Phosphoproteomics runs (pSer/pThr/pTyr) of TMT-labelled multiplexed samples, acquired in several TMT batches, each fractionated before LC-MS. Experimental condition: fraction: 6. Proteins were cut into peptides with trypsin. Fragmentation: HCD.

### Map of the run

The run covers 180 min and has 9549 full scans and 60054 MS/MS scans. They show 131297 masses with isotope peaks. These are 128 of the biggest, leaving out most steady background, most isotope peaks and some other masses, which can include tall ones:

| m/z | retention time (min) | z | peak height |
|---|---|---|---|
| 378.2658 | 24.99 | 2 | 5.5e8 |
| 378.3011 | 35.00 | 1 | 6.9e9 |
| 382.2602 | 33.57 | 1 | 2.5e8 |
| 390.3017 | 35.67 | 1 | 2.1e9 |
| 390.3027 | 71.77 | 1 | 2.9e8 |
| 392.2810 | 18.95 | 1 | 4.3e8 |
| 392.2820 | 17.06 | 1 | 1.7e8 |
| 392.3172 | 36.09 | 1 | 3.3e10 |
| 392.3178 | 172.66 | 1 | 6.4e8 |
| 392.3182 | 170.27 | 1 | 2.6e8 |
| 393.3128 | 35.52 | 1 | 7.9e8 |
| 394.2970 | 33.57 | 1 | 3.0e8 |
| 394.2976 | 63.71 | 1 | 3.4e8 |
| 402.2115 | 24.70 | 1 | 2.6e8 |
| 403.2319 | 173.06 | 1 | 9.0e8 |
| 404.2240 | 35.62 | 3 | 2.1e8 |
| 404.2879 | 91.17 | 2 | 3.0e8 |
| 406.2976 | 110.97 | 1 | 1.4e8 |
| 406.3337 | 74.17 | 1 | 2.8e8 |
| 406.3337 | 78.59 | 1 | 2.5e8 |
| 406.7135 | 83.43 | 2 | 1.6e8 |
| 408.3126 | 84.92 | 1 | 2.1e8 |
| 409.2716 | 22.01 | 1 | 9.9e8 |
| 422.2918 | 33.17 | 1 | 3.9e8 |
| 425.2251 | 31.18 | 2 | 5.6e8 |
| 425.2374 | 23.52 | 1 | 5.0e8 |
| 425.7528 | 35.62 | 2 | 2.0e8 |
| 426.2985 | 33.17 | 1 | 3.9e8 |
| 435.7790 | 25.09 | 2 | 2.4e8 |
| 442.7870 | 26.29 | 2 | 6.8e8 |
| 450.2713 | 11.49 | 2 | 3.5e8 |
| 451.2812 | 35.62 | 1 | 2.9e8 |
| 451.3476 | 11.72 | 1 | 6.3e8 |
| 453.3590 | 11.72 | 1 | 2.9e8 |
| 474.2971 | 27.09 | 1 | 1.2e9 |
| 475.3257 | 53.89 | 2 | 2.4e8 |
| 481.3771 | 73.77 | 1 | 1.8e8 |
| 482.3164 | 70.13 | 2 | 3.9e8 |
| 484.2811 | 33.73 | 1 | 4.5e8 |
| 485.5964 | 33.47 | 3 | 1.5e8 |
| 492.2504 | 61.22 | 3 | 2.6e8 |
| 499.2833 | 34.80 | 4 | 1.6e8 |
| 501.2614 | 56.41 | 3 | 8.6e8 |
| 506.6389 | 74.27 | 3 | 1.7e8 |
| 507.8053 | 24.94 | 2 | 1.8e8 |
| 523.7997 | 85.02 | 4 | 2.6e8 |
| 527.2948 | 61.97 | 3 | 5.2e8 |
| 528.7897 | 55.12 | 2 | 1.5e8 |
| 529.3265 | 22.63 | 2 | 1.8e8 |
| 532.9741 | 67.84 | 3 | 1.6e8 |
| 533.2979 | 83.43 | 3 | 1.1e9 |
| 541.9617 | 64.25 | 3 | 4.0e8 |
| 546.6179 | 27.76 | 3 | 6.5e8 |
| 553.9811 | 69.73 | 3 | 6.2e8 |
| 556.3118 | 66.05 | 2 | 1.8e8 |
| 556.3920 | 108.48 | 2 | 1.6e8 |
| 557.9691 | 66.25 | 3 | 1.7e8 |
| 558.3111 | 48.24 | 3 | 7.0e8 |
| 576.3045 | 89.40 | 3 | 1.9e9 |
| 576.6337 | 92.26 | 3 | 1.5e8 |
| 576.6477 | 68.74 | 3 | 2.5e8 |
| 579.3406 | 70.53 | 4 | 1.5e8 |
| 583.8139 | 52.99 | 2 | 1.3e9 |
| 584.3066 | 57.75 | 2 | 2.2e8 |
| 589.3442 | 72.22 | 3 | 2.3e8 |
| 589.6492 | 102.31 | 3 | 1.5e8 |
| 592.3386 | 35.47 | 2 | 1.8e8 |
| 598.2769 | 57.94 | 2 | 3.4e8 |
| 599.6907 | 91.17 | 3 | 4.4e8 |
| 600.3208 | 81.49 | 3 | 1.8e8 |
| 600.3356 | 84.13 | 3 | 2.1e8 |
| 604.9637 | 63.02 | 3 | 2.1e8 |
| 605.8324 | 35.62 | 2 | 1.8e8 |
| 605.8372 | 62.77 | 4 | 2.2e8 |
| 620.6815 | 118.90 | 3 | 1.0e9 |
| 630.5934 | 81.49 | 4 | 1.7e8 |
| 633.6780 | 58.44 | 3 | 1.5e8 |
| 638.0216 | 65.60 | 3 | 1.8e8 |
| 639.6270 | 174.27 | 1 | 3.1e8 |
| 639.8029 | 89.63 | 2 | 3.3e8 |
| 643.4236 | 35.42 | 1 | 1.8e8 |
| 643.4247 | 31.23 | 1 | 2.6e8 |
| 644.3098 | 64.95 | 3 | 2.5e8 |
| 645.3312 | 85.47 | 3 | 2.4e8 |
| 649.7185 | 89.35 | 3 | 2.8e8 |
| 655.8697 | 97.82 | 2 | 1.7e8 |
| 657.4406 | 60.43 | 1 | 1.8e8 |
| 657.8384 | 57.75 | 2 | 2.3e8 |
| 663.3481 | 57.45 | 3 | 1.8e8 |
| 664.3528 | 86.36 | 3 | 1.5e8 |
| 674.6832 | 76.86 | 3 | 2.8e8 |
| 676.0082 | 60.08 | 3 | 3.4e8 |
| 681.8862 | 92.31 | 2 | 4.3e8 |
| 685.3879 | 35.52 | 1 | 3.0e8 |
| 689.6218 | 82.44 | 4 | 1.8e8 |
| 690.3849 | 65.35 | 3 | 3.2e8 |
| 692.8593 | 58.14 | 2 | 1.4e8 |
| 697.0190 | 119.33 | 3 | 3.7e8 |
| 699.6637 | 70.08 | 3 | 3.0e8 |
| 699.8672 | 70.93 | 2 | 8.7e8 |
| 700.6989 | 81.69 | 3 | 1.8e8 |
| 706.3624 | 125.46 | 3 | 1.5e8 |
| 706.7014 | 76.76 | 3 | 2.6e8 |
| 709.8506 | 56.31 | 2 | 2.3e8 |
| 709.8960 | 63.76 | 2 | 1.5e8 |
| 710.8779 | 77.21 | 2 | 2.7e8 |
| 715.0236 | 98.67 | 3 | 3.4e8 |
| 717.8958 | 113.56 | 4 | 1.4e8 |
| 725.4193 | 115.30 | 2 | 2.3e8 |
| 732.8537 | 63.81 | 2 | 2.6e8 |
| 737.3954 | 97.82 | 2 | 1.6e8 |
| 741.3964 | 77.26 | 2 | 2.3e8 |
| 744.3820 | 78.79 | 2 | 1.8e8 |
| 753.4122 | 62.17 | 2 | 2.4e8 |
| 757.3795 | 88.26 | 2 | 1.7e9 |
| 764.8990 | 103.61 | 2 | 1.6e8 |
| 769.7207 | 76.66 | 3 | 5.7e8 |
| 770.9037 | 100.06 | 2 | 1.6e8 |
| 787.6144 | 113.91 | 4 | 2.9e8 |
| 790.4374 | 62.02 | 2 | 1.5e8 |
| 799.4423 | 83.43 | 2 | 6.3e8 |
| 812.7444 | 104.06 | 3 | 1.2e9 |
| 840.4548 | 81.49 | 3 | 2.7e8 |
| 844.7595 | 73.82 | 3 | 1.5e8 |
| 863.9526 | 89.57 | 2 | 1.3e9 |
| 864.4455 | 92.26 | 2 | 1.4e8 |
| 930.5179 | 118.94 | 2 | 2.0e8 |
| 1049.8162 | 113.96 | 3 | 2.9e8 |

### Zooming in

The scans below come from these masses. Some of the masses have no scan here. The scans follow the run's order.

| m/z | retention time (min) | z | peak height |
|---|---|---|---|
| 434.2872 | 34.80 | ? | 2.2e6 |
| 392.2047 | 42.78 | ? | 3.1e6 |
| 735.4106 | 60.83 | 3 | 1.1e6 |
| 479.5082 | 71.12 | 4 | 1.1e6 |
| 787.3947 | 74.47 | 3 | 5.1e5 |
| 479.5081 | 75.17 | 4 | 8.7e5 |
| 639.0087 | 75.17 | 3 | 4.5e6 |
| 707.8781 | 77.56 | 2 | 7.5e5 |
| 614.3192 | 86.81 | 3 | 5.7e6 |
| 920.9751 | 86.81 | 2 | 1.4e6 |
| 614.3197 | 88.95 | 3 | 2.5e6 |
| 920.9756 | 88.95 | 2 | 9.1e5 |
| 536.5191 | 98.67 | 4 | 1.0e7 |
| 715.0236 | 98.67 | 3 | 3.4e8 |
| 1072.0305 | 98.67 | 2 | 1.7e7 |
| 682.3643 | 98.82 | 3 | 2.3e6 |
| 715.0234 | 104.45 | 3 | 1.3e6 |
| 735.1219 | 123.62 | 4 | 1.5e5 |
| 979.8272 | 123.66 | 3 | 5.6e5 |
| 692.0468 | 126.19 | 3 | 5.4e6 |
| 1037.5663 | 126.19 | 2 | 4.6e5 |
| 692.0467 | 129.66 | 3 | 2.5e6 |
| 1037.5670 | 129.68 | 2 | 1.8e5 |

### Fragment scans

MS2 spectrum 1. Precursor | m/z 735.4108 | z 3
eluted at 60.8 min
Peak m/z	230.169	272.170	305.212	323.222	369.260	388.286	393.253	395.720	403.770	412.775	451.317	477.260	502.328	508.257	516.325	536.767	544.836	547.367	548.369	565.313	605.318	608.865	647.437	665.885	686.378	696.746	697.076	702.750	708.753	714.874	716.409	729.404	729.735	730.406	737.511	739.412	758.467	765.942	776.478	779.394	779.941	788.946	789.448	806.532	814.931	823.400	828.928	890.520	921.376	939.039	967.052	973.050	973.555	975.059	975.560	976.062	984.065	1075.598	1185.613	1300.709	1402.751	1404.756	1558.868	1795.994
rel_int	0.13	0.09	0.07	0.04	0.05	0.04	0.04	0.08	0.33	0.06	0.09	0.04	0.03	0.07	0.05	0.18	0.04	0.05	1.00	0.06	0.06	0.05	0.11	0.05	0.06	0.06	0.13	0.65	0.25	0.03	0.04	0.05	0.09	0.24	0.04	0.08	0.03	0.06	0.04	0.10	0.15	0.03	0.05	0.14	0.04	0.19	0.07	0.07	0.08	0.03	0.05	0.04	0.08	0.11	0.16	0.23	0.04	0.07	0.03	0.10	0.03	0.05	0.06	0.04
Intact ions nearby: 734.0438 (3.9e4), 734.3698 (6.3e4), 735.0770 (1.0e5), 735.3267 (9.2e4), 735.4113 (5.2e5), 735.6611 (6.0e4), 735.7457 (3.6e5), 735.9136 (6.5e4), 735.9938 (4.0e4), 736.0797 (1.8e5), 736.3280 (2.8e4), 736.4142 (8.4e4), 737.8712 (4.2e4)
Annotated peaks: y1 +K[TMTpro] at 451.317, y2 +P at 548.369, y3 +V at 647.437, y4 +E at 776.478, y5 +N at 890.520, y7 +GQ at 1075.598, y9 +PQ at 1300.709, b1 +[TMTpro]-K[TMTpro] at 737.511, b1^2 at 369.260, b4^2 +S[Phospho]PQ at 565.313, b7^2 +GQN at 714.874, b8^2 +E at 779.394, b9^2 +V at 828.928, y4-18 at 758.467, b2-98 at 806.532, b2-98^2 at 403.770, b4-98^2 at 516.325, b5-98^2 at 544.836, b6-98^2 at 608.865, b7-98^2 at 665.885, b8-98^2 at 730.406, b9-98 at 1558.868, b9-98^2 at 779.941, parent-98^3 at 702.750, parent-18^3 at 729.404, parent-17^3 at 729.735, tag ion at 305.212
Leading candidate: [TMTpro]-K[TMTpro]S[Phospho]PQGQNEVPK[TMTpro]
ID confidence: 99%

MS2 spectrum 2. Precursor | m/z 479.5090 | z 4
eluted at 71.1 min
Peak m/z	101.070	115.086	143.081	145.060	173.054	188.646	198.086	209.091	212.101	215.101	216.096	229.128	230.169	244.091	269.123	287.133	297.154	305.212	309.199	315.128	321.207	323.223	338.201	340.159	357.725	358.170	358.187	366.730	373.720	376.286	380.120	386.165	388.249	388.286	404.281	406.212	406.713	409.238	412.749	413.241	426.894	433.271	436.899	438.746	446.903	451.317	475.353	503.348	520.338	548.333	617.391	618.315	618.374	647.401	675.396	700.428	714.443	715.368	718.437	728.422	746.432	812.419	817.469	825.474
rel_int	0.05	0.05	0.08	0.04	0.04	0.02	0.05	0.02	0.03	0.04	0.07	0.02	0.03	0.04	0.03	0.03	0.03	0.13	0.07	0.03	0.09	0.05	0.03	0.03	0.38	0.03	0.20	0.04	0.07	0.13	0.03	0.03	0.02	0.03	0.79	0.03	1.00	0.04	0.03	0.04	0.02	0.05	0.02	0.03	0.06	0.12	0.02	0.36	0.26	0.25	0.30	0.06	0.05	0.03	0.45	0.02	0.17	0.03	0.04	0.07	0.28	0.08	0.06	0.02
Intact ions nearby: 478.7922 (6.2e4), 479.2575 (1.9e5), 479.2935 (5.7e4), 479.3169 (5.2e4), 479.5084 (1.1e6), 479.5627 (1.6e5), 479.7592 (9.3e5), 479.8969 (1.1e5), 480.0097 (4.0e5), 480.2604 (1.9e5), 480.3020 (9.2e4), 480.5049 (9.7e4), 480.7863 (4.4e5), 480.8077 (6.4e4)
Annotated peaks: y1 +K[TMTpro] at 451.317, y2 +S[Phospho] at 618.315, y3 +P at 715.368, y3^2 at 358.187, y4 +P at 812.419, y4^2 at 406.713, b1 +[TMTpro]-V at 404.281, b2 +V at 503.348, b3 +N[Deamidated] at 618.374, b4 +G at 675.396, b5 +A at 746.432, b6 +A at 817.469, y2-98 at 520.338, y3-98 at 617.391, y3-98^2 at 309.199, y4-98 at 714.443, y4-98^2 at 357.725, b5-18 at 728.422, a1 at 376.286, a2 at 475.353, a4 at 647.401, a5 at 718.437, AA-28 internal at 115.086, AA internal at 143.081, N[Deamidated]G-28 internal at 145.060, N[Deamidated]G internal at 173.054, SQ-18 internal at 198.086, VN[Deamidated] internal at 215.101, SQ internal at 216.096, N[Deamidated]GA internal at 244.091, ASQ-18 internal at 269.123, ASQ internal at 287.133, N[Deamidated]GAA internal at 315.128, AASQ internal at 358.170, Imm-Q at 101.070, tag ion at 305.212
Leading candidate: [TMTpro]-VVN[Deamidated]GAAASQPPS[Phospho]K[TMTpro]
ID confidence: 75%

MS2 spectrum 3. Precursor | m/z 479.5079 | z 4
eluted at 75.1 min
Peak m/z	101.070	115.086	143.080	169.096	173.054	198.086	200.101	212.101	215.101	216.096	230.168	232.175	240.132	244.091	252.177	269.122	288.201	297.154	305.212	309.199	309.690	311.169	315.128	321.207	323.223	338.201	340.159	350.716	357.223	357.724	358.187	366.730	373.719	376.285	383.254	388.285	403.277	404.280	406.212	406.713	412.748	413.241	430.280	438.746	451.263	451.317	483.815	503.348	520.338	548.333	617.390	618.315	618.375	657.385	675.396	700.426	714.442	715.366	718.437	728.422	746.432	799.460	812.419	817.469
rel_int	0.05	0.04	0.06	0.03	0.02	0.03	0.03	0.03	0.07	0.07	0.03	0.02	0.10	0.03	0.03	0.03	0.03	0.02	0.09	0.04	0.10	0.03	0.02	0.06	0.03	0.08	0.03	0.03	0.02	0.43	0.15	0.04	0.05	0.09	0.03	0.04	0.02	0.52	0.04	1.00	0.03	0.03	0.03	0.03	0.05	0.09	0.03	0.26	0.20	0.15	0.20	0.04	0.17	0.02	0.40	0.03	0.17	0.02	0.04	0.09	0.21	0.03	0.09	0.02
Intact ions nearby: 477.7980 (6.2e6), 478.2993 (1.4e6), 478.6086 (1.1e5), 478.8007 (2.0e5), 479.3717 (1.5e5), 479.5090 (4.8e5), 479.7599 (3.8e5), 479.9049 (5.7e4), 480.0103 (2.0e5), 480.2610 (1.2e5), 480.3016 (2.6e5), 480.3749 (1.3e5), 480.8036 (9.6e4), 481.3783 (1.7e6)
Annotated peaks: y1 +K[TMTpro] at 451.317, y2 +S[Phospho] at 618.315, y3 +P at 715.366, y3^2 at 358.187, y4 +P at 812.419, y4^2 at 406.713, b1 +[TMTpro]-V at 404.280, b2 +V at 503.348, b3 +N[Deamidated] at 618.375, b4 +G at 675.396, b5 +A at 746.432, b6 +A at 817.469, y2-98 at 520.338, y3-98 at 617.390, y3-98^2 at 309.199, y4-98 at 714.442, y4-98^2 at 357.724, b4-18 at 657.385, b5-18 at 728.422, b6-18 at 799.460, a1 at 376.285, a5 at 718.437, AA-28 internal at 115.086, AA internal at 143.080, N[Deamidated]G internal at 173.054, SQ-18 internal at 198.086, GAA internal at 200.101, VN[Deamidated] internal at 215.101, SQ internal at 216.096, N[Deamidated]GA internal at 244.091, N[Deamidated]GAA internal at 315.128, Imm-Q at 101.070, tag ion at 305.212
Leading candidate: [TMTpro]-VVN[Deamidated]GAAASQPPS[Phospho]K[TMTpro]
ID confidence: 90%

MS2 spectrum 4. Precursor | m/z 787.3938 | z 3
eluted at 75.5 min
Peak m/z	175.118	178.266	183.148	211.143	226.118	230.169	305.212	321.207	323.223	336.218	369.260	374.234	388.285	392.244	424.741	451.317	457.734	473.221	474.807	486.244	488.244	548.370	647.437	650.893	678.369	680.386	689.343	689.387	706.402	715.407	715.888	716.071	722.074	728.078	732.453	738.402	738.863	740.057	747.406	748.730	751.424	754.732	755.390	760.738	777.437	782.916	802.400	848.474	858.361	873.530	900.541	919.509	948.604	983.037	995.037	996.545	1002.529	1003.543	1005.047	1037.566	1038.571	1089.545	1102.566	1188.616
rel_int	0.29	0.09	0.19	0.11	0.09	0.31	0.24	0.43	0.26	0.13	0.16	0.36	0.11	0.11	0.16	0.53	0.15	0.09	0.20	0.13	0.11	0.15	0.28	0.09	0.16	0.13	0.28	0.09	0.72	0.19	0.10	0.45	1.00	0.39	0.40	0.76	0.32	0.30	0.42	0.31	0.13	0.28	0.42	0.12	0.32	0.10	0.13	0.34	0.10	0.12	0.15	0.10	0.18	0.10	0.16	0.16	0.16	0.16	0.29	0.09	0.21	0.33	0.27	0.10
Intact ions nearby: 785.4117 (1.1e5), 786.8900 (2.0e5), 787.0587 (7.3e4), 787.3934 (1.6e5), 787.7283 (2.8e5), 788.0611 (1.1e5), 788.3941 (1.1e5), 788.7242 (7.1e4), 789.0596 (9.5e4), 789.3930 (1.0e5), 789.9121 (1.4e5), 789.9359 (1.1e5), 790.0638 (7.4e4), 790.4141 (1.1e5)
Annotated peaks: y1 +R at 175.118, y4 +SPE at 488.244, y7 +SQV at 802.400, y10 +SSI at 1089.545, y11 +V at 1188.616, b1^2 +[TMTpro]-K[TMTpro] at 369.260, parent-98^3 at 754.732, tag ion at 305.212
Leading candidate: [TMTpro]-K[TMTpro]TS[Phospho]S[Phospho]VSSISQVSPER
ID confidence: 55%
Alternatives: [TMTpro]-K[TMTpro]T[Phospho]SS[Phospho]VSSISQVSPER, 15%; [TMTpro]-K[TMTpro]T[Phospho]S[Phospho]SVSSISQVSPER, 10%
These differ only in where the modification sits.

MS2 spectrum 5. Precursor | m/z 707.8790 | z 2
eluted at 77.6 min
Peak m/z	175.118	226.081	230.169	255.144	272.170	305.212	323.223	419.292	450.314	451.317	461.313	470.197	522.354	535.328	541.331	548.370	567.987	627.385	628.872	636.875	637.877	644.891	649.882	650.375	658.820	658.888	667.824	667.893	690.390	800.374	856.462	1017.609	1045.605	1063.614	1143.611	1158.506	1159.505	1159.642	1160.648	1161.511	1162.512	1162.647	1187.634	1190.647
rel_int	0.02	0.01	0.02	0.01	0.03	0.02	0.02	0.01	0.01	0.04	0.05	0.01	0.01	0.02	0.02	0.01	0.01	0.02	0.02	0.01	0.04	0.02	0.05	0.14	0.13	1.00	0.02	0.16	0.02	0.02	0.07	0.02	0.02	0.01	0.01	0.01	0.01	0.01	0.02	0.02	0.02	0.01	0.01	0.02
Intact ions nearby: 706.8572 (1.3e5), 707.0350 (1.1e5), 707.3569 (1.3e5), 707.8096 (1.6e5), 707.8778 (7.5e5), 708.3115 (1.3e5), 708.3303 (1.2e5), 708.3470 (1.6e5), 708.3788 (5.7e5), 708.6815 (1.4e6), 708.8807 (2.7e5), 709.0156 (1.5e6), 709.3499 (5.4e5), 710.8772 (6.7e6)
Annotated peaks: y1 +R at 175.118, y2 +P at 272.170, y6 at 690.390, b1 +[TMTpro]-R at 461.313, y2-17 at 255.144, y8-98 at 856.462, b3-98 at 627.385, b7-98 at 1045.605, parent-98^2 at 658.888, tag ion at 305.212
Leading candidate: [TMTpro]-RPS[Phospho]TFGIPR
ID confidence: 60%

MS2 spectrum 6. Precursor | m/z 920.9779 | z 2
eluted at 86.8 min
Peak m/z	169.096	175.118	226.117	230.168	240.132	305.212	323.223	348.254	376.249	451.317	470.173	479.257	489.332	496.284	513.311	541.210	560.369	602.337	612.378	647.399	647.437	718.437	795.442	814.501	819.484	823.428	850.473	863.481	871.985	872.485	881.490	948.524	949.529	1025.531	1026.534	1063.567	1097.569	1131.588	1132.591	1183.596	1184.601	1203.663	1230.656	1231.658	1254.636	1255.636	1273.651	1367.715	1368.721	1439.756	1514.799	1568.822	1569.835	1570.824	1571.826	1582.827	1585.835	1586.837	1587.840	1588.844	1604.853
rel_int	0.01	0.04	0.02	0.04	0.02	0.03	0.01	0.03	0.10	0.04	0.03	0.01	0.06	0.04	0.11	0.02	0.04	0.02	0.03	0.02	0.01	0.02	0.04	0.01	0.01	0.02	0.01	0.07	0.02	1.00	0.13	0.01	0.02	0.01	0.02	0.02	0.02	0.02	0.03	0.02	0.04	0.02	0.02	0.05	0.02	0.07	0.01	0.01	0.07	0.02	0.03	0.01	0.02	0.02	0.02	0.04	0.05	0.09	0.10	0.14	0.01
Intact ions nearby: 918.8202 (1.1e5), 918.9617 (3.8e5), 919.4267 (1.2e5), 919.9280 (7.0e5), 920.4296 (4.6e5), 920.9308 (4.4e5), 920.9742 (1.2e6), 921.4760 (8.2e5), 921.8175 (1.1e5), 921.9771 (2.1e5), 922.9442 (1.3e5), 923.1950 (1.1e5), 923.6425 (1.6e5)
Annotated peaks: y1 +R at 175.118, y4 +PQI at 513.311, y5 +V at 612.378, b1 +[TMTpro]-A at 376.249, b2 +I at 489.332, b3 +A at 560.369, b4 +S at 647.399, b5 +A at 718.437, b6 +T at 819.484, b7 +E at 948.524, y4-17 at 496.284, y8-98 at 795.442, y10-98 at 1025.531, y12-98 at 1183.596, y13-98 at 1254.636, y14-98 at 1367.715, b10-98 at 1131.588, b11-98 at 1230.656, a1 at 348.254, parent-98^2 at 871.985, tag ion at 305.212, b7 iso1 at 949.529
Leading candidate: [TMTpro]-AIASATEGGS[Phospho]VPQIR
ID confidence: 99%

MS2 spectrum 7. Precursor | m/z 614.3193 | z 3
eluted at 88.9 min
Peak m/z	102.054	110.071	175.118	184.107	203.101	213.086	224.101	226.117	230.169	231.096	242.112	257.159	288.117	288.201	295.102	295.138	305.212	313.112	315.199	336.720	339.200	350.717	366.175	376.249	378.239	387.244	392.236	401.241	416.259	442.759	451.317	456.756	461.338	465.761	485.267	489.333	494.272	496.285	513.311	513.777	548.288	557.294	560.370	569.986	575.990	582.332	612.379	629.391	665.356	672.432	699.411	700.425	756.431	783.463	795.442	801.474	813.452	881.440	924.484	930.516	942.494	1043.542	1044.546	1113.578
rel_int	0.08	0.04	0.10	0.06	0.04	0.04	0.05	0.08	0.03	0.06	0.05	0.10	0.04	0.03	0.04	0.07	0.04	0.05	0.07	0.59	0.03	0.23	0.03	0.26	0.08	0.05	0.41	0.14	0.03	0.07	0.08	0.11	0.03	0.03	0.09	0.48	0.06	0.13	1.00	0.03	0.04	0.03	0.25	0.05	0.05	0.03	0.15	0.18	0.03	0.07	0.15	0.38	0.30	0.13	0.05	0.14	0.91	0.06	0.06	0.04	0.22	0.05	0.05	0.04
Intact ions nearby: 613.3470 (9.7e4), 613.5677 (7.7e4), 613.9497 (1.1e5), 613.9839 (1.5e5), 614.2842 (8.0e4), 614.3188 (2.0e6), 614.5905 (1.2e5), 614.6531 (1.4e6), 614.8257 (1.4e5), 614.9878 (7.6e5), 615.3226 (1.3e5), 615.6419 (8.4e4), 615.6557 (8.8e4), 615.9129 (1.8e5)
Same neutral mass as scan 6, at another charge, but 2 min later. A modification may sit on another residue here, which would move the fragments between the two sites. The peaks in common include that scan's b1, b2, b3, y1, y4 and y5.
Annotated peaks: y1 +R at 175.118, y2 +I at 288.201, y3 +Q at 416.259, y4 +P at 513.311, y4^2 at 257.159, y5 +V at 612.379, y6 +S at 699.411, y7 +G at 756.431, y8 +G at 813.452, y9 +E at 942.494, y10 +T at 1043.542, b1 +[TMTpro]-A at 376.249, b2 +I at 489.333, b3 +A at 560.370, y4-17 at 496.285, y8-18 at 795.442, y9-18 at 924.484, b4-98 at 629.391, b5-98 at 700.425, b6-98 at 801.474, b6-18 at 881.440, b7-98 at 930.516, a2 at 461.338, TE-28 internal at 203.101, TE-18 internal at 213.086, PQ internal at 226.117, TE internal at 231.096, TEG internal at 288.117, PQI internal at 339.200, Imm-E at 102.054, tag ion at 305.212, y10 iso1 at 1044.546
Leading candidate: [TMTpro]-AIAS[Phospho]ATEGGSVPQIR
ID confidence: 99%

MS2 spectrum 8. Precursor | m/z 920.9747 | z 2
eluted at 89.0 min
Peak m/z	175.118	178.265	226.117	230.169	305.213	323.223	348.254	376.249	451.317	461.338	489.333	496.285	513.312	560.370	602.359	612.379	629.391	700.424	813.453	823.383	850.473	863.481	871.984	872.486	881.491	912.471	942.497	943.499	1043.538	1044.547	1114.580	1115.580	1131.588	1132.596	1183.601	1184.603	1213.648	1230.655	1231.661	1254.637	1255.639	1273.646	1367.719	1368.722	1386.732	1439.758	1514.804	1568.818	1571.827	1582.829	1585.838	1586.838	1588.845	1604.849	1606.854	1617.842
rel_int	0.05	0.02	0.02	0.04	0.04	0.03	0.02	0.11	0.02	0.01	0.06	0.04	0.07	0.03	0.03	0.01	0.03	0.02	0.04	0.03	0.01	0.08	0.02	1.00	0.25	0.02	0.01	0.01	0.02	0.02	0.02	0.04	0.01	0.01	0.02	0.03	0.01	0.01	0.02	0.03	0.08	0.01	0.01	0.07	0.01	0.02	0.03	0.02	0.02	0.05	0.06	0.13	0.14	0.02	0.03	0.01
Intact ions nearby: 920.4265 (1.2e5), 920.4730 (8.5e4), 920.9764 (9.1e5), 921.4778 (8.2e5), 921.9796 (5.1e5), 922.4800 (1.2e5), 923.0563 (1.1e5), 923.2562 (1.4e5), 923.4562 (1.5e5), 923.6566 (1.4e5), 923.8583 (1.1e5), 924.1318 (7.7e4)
Same neutral mass as scan 7, in a different charge state and at about the same time. The peaks in common include that scan's b2, b3, y1, y4, y5, y8, y9 and y10.
Annotated peaks: y1 +R at 175.118, y4 +PQI at 513.312, y5 +V at 612.379, y8 +GGS at 813.453, y9 +E at 942.497, y10 +T at 1043.538, y11 +A at 1114.580, b1 +[TMTpro]-A at 376.249, b2 +I at 489.333, b3 +A at 560.370, y4-17 at 496.285, y12-98 at 1183.601, y13-98 at 1254.637, y14-98 at 1367.719, b4-98 at 629.391, b5-98 at 700.424, b10-98 at 1131.588, b11-98 at 1230.655, a1 at 348.254, a2 at 461.338, parent-98^2 at 871.984, tag ion at 305.213, y9 iso1 at 943.499, b10-98 iso1 at 1132.596
Leading candidate: [TMTpro]-AIAS[Phospho]ATEGGSVPQIR
ID confidence: 99%

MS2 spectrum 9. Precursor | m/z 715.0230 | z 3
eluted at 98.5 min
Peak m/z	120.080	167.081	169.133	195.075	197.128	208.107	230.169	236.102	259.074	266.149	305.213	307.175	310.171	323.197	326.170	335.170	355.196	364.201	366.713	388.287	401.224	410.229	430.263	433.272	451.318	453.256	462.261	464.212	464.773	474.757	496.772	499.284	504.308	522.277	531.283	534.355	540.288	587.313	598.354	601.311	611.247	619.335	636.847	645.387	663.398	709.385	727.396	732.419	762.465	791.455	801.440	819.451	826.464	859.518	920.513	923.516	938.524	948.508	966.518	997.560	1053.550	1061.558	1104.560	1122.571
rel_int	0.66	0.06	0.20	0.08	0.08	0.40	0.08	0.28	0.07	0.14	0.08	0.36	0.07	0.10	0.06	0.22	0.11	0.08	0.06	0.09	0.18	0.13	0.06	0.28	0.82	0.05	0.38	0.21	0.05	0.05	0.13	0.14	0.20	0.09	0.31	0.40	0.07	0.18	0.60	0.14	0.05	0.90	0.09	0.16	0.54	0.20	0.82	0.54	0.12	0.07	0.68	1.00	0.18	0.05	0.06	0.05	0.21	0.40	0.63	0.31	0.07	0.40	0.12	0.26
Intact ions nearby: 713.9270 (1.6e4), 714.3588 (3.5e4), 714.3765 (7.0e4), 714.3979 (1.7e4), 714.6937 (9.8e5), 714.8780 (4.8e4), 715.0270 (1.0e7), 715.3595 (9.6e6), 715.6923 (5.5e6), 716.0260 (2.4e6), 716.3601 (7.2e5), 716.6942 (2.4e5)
Annotated peaks: y1 +K[TMTpro] at 451.318, y2 +M[Oxidation] at 598.354, y3 +E at 727.396, y3^2 at 364.201, y4 +V at 826.464, y5 +P at 923.516, y5^2 at 462.261, b1 +[TMTpro]-Q at 433.272, b2 +A at 504.308, b3 +D at 619.335, b4 +L at 732.419, b5 +S at 819.451, b6 +F at 966.518, b7 +S at 1053.550, y2-64 at 534.355, y3-64 at 663.398, y3-18 at 709.385, y3-18^2 at 355.196, y4-64 at 762.465, y5-64 at 859.518, y5-64^2 at 430.263, y5-18^2 at 453.256, y6-98^2 at 496.772, y7-98^2 at 540.288, b5-18 at 801.440, b6-18 at 948.508, b8-98 at 1122.571, a5 at 791.455, a6 at 938.524, PV-28 internal at 169.133, PV internal at 197.128, PVE internal at 326.170, Imm-F at 120.080, tag ion at 305.213
Leading candidate: [TMTpro]-QADLSFSS[Phospho]PVEM[Oxidation]K[TMTpro]
ID confidence: 99%

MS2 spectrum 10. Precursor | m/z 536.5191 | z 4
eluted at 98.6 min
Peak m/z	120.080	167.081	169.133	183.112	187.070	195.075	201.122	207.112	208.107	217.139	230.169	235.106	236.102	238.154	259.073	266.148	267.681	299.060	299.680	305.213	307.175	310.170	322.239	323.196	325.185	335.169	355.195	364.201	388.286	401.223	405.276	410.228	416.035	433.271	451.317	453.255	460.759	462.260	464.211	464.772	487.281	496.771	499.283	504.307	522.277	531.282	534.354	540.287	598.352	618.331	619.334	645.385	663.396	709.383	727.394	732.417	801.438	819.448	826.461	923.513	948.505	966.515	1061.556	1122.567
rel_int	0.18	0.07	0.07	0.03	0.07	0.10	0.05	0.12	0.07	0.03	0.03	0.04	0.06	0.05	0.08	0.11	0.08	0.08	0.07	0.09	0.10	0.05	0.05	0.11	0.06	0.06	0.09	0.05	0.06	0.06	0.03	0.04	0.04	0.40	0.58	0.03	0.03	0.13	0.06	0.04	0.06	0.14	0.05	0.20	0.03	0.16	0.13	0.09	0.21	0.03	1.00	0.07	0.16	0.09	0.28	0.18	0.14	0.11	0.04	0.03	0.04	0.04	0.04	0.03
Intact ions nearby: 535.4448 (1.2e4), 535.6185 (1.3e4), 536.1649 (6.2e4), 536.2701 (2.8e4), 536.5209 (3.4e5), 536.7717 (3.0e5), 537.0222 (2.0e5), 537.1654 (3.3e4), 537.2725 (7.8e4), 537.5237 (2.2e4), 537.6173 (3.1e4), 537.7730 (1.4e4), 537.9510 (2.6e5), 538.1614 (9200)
Same neutral mass as scan 9, at another charge and at about the same time. The peaks in common include that scan's b6, y1, y2, y3, y3^2, y4, y5 and y5^2.
Annotated peaks: y1 +K[TMTpro] at 451.317, y2 +M[Oxidation] at 598.352, y2^2 at 299.680, y3 +E at 727.394, y3^2 at 364.201, y4 +V at 826.461, y5 +P at 923.513, y5^2 at 462.260, b1 +[TMTpro]-Q at 433.271, b2 +A at 504.307, b3 +D at 619.334, b4 +L at 732.417, b5 +S at 819.448, b6 +F at 966.515, y2-64 at 534.354, y2-64^2 at 267.681, y3-64 at 663.396, y3-18 at 709.383, y3-18^2 at 355.195, y5-18^2 at 453.255, y6-98^2 at 496.771, y7-98^2 at 540.287, b2-17 at 487.281, b5-18 at 801.438, b6-18 at 948.505, b8-98 at 1122.567, a1 at 405.276, LS-18 internal at 183.112, AD internal at 187.070, LS internal at 201.122, SF-28 internal at 207.112, SF internal at 235.106, Imm-F at 120.080, tag ion at 305.213
Leading candidate: [TMTpro]-QADLSFSS[Phospho]PVEM[Oxidation]K[TMTpro]
ID confidence: 95%

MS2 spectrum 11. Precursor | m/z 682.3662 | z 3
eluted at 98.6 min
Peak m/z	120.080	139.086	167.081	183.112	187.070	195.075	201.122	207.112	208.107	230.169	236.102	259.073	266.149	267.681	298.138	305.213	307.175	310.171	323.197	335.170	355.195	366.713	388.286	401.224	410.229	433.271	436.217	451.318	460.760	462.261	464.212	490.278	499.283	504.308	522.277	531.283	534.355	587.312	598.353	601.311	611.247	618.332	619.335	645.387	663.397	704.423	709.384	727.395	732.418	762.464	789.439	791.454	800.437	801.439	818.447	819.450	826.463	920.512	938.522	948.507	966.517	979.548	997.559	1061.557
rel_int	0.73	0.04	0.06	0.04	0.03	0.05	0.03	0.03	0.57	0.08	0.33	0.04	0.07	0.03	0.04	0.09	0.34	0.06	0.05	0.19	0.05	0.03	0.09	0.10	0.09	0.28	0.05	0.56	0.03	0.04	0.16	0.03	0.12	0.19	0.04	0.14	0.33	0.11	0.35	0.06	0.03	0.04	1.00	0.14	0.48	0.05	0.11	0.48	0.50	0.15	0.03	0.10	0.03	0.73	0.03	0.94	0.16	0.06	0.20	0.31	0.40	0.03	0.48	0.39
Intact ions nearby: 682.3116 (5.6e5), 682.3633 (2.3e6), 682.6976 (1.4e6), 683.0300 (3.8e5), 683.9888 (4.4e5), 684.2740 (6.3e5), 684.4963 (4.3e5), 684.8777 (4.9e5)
Annotated peaks: none
Leading candidate: none found

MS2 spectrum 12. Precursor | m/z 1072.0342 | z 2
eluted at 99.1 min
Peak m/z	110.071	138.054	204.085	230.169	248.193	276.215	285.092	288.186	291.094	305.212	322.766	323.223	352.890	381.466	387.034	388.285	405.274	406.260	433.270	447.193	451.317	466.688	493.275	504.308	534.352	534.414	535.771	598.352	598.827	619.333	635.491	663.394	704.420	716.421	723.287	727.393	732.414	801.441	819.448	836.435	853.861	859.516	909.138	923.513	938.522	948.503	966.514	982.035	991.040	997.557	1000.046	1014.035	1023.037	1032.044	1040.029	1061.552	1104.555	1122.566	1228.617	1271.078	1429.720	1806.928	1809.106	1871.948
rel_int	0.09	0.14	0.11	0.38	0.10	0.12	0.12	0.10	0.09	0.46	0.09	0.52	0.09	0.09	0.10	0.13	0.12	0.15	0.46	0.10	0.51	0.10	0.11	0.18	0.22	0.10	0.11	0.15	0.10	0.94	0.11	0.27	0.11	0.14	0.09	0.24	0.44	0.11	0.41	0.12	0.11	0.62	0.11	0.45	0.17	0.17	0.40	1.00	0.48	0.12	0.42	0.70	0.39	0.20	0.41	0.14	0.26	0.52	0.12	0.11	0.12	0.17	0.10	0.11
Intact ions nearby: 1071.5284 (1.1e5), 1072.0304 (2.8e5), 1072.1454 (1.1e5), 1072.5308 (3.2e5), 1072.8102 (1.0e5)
Same neutral mass as scan 10, in a different charge state. Shared peaks include scan 10's b3, b4, b5, b6, y1, y2, y3 and y5.
Annotated peaks: y1 +K[TMTpro] at 451.317, y2 +M[Oxidation] at 598.352, y3 +E at 727.393, y5 +PV at 923.513, b1 +[TMTpro]-Q at 433.270, b2 +A at 504.308, b3 +D at 619.333, b4 +L at 732.414, b5 +S at 819.448, b6 +F at 966.514, y2-64 at 534.352, y3-64 at 663.394, y5-64 at 859.516, b5-18 at 801.441, b6-18 at 948.503, b8-98 at 1122.566, a1 at 405.274, a4 at 704.420, a6 at 938.522, parent-98^2 at 1023.037, parent-64^2 at 1040.029, tag ion at 305.212
Leading candidate: [TMTpro]-QADLSFSS[Phospho]PVEM[Oxidation]K[TMTpro]
ID confidence: 90%
Alternatives: [TMTpro]-QADLSFS[Phospho]SPVEM[Oxidation]K[TMTpro], 5%
These differ only in where the modification sits.

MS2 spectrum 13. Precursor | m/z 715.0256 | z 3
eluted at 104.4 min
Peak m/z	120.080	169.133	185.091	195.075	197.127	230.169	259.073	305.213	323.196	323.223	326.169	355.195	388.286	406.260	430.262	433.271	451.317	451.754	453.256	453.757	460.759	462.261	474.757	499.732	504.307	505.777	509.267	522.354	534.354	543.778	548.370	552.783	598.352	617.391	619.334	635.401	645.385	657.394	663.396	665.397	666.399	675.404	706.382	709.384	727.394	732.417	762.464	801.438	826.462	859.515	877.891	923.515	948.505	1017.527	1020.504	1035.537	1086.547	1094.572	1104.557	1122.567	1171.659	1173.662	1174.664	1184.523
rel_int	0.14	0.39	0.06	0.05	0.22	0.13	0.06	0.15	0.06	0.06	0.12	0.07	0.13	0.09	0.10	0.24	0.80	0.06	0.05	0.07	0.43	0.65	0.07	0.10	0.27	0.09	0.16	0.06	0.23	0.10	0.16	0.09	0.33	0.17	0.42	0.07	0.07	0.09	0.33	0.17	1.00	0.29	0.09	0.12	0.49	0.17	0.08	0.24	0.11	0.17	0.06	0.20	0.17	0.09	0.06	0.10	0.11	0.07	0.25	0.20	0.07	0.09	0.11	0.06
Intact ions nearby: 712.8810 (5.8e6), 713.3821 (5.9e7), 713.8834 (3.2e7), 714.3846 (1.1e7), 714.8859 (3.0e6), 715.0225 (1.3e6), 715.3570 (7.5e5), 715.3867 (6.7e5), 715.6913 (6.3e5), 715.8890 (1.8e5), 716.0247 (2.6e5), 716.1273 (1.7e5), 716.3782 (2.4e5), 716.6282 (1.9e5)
The same neutral mass as scan 12, at another charge, but 5 min later. A modification may sit on another residue here, which would move the fragments between the two sites. Recurring here: that scan's b1, b2, b3, b4, y1, y2, y3 and y5.
Annotated peaks: y1 +K[TMTpro] at 451.317, y2 +M[Oxidation] at 598.352, y3 +E at 727.394, y4 +V at 826.462, y5 +P at 923.515, y5^2 at 462.261, y6^2 +S at 505.777, b1 +[TMTpro]-Q at 433.271, b2 +A at 504.307, b3 +D at 619.334, b4 +L at 732.417, y2-64 at 534.354, y3-64 at 663.396, y3-18 at 709.384, y3-18^2 at 355.195, y4-64 at 762.464, y5-64 at 859.515, y5-64^2 at 430.262, y5-18^2 at 453.256, b5-98 at 801.438, b6-98 at 948.505, b7-98 at 1035.537, b8-98 at 1122.567, PV-28 internal at 169.133, SP internal at 185.091, PV internal at 197.127, PVE internal at 326.169, Imm-F at 120.080, tag ion at 305.213
Leading candidate: [TMTpro]-QADLS[Phospho]FSSPVEM[Oxidation]K[TMTpro]
ID confidence: 98%

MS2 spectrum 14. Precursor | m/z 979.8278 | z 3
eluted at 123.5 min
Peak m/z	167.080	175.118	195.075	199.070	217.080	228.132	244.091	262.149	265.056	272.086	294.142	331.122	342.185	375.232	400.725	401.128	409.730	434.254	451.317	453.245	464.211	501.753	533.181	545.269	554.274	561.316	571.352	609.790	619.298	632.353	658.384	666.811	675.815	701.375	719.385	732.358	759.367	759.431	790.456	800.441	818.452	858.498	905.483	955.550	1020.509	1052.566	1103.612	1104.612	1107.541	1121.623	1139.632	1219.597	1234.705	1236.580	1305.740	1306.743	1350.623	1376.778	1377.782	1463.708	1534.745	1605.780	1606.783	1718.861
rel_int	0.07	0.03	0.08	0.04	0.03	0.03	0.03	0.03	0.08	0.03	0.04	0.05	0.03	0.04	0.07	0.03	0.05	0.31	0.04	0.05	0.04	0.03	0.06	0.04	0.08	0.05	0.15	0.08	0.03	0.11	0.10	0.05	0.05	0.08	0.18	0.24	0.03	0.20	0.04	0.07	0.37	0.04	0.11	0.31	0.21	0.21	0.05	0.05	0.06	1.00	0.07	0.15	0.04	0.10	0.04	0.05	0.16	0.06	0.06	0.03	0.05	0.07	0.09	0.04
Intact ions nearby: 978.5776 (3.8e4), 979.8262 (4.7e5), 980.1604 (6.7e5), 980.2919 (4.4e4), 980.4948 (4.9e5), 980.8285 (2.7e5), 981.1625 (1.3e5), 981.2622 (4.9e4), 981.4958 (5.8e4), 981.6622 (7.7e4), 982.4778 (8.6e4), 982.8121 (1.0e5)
Annotated peaks: y1 +R at 175.118, y2 +S at 262.149, y3 +L at 375.232, y5 +PV at 571.352, y6 +S at 658.384, y7 +T at 759.431, y8 +V at 858.498, y9 +P at 955.550, y11 +PS[Phospho] at 1219.597, b1 +[TMTpro]-E at 434.254, b3 +PT at 632.353, b4 +S at 719.385, b5 +V at 818.452, b6 +S at 905.483, b7 +D at 1020.509, b8 +S at 1107.541, b9 +E at 1236.580, b10 +N at 1350.623, b11 +I at 1463.708, b12 +A at 1534.745, b13 +A at 1605.780, b14 +I at 1718.861, y11-98 at 1121.623, y11-98^2 at 561.316, y12-98 at 1234.705, y13-98 at 1305.740, y14-98 at 1376.778, b4-18 at 701.375, b5-18 at 800.441, a5 at 790.456, SE-18 internal at 199.070, SE internal at 217.080, NI internal at 228.132, EN internal at 244.091, PS[Phospho] internal at 265.056, SEN internal at 331.122, y13-98 iso1 at 1306.743, y14-98 iso1 at 1377.782, b13 iso1 at 1606.783
Leading candidate: [TMTpro]-EPTSVSDSENIAAIPS[Phospho]PVTSPVLSR
ID confidence: 99%

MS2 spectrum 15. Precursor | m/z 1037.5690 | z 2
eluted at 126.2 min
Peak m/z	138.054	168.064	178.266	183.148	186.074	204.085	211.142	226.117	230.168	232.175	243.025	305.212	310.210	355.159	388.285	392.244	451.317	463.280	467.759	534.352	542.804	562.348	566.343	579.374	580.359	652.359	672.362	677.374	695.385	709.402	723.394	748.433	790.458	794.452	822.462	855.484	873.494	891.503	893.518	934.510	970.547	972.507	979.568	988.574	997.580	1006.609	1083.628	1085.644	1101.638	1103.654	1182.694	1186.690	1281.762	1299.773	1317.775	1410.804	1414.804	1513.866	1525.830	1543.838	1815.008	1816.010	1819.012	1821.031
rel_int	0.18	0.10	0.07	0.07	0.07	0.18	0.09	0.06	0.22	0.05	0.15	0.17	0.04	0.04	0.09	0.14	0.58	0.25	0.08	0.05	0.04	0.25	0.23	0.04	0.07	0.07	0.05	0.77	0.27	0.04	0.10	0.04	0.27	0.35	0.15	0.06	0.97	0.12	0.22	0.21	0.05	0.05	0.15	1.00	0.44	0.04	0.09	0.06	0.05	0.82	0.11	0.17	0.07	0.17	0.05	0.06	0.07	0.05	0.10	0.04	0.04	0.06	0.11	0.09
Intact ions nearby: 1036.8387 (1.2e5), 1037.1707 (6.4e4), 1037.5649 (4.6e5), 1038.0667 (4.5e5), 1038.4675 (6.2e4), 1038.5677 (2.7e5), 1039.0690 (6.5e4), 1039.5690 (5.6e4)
Annotated peaks: y1 +K[TMTpro] at 451.317, y2 +D at 566.343, y3 +E at 695.385, y4 +V at 794.452, y5 +V at 893.518, y6 +I at 1006.609, y7 +P at 1103.654, b1 +[TMTpro]-S at 392.244, b2 +A at 463.280, b3 +V at 562.348, b4 +D at 677.374, b5 +L at 790.458, y7-18 at 1085.644, y8-98 at 1186.690, y9-98 at 1299.773, y10-98 at 1414.804, y11-98 at 1513.866, b6-98 at 873.494, b7-98 at 970.547, b8-98 at 1083.628, b9-98 at 1182.694, b10-98 at 1281.762, b11-98 at 1410.804, b12-98 at 1525.830, a3 at 534.352, parent-98^2 at 988.574, PI-28 internal at 183.148, PI internal at 211.142, PIV internal at 310.210, tag ion at 305.212
Leading candidate: [TMTpro]-SAVDLT[Phospho]PIVVEDK[TMTpro]
ID confidence: 99%

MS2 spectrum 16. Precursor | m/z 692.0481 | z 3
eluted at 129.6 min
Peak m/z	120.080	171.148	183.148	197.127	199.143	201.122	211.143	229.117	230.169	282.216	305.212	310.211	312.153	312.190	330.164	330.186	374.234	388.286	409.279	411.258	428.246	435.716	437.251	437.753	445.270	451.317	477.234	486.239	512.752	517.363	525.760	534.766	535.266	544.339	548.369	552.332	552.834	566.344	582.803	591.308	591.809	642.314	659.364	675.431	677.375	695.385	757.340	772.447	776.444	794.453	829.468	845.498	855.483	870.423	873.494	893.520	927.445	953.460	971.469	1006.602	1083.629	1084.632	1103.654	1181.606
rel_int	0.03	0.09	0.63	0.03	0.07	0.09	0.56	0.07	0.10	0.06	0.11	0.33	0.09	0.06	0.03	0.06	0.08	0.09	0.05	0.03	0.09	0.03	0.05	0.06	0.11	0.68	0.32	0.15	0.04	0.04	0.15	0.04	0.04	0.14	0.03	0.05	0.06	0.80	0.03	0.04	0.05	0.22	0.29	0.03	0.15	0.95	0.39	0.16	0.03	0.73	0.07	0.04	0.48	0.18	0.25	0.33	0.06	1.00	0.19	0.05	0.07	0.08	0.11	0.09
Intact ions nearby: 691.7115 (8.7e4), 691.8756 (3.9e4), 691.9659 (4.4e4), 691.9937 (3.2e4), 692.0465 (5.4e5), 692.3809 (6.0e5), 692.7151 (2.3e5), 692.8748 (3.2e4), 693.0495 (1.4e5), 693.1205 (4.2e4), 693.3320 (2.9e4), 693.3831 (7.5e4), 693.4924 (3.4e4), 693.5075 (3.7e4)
The same neutral mass as scan 15, at another charge, but 3 min later. A modification may sit on another residue here, which would move the fragments between the two sites. The peaks in common include scan 15's y1, y2, y3, y4, y5, y6 and y7.
Annotated peaks: y1 +K[TMTpro] at 451.317, y2 +D at 566.344, y3 +E at 695.385, y4 +V at 794.453, y5 +V at 893.520, y6 +I at 1006.602, y7 +P at 1103.654, y7^2 at 552.332, b3 +[TMTpro]-S[Phospho]AV at 642.314, b4 +D at 757.340, b5 +L at 870.423, b6 +T at 971.469, b8 +PI at 1181.606, y3-18 at 677.375, y4-18 at 776.444, b2-98 at 445.270, b3-98 at 544.339, b4-98 at 659.364, b5-98 at 772.447, b6-98 at 873.494, b6-18 at 953.460, b8-98 at 1083.629, VV-28 internal at 171.148, PI-28 internal at 183.148, VV internal at 199.143, DL-28 internal at 201.122, PI internal at 211.143, DL internal at 229.117, PIV internal at 310.211, DLT-18 internal at 312.153, LTP internal at 312.190, DLT internal at 330.164, PIVV internal at 409.279, TPIV internal at 411.258, tag ion at 305.212, y7^2 iso1 at 552.834, b8-98 iso1 at 1084.632
Leading candidate: [TMTpro]-S[Phospho]AVDLTPIVVEDK[TMTpro]
ID confidence: 98%

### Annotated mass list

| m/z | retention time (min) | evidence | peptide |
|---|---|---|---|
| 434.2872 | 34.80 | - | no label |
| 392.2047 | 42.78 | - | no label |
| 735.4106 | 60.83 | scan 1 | [TMTpro]-K[TMTpro]S[Phospho]PQGQNEVPK[TMTpro] |
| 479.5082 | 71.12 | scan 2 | [TMTpro]-VVN[Deamidated]GAAASQPPS[Phospho]K[TMTpro] (uncertain) |
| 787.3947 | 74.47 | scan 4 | [TMTpro]-K[TMTpro]TS[Phospho]S[Phospho]VSSISQVSPER (uncertain) |
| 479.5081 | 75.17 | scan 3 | [TMTpro]-VVN[Deamidated]GAAASQPPS[Phospho]K[TMTpro] |
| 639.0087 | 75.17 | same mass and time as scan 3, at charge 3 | [TMTpro]-VVN[Deamidated]GAAASQPPS[Phospho]K[TMTpro] |
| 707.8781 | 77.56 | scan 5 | [TMTpro]-RPS[Phospho]TFGIPR (uncertain) |
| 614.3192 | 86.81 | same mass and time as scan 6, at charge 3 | [TMTpro]-AIASATEGGS[Phospho]VPQIR |
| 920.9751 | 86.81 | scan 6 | [TMTpro]-AIASATEGGS[Phospho]VPQIR |
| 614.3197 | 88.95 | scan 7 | [TMTpro]-AIAS[Phospho]ATEGGSVPQIR |
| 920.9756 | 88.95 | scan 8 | [TMTpro]-AIAS[Phospho]ATEGGSVPQIR |
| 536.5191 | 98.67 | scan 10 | [TMTpro]-QADLSFSS[Phospho]PVEM[Oxidation]K[TMTpro] |
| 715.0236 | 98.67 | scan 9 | [TMTpro]-QADLSFSS[Phospho]PVEM[Oxidation]K[TMTpro] |
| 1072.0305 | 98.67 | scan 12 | [TMTpro]-QADLSFSS[Phospho]PVEM[Oxidation]K[TMTpro] (site uncertain) |
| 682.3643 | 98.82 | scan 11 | no label |
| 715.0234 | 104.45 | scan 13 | [TMTpro]-QADLS[Phospho]FSSPVEM[Oxidation]K[TMTpro] |
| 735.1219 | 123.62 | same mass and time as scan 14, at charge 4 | [TMTpro]-EPTSVSDSENIAAIPS[Phospho]PVTSPVLSR |
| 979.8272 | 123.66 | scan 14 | [TMTpro]-EPTSVSDSENIAAIPS[Phospho]PVTSPVLSR |
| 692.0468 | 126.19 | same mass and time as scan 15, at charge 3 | [TMTpro]-SAVDLT[Phospho]PIVVEDK[TMTpro] |
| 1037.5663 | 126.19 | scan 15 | [TMTpro]-SAVDLT[Phospho]PIVVEDK[TMTpro] |
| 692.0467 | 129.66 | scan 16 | [TMTpro]-S[Phospho]AVDLTPIVVEDK[TMTpro] |
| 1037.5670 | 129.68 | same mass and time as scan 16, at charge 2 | [TMTpro]-S[Phospho]AVDLTPIVVEDK[TMTpro] |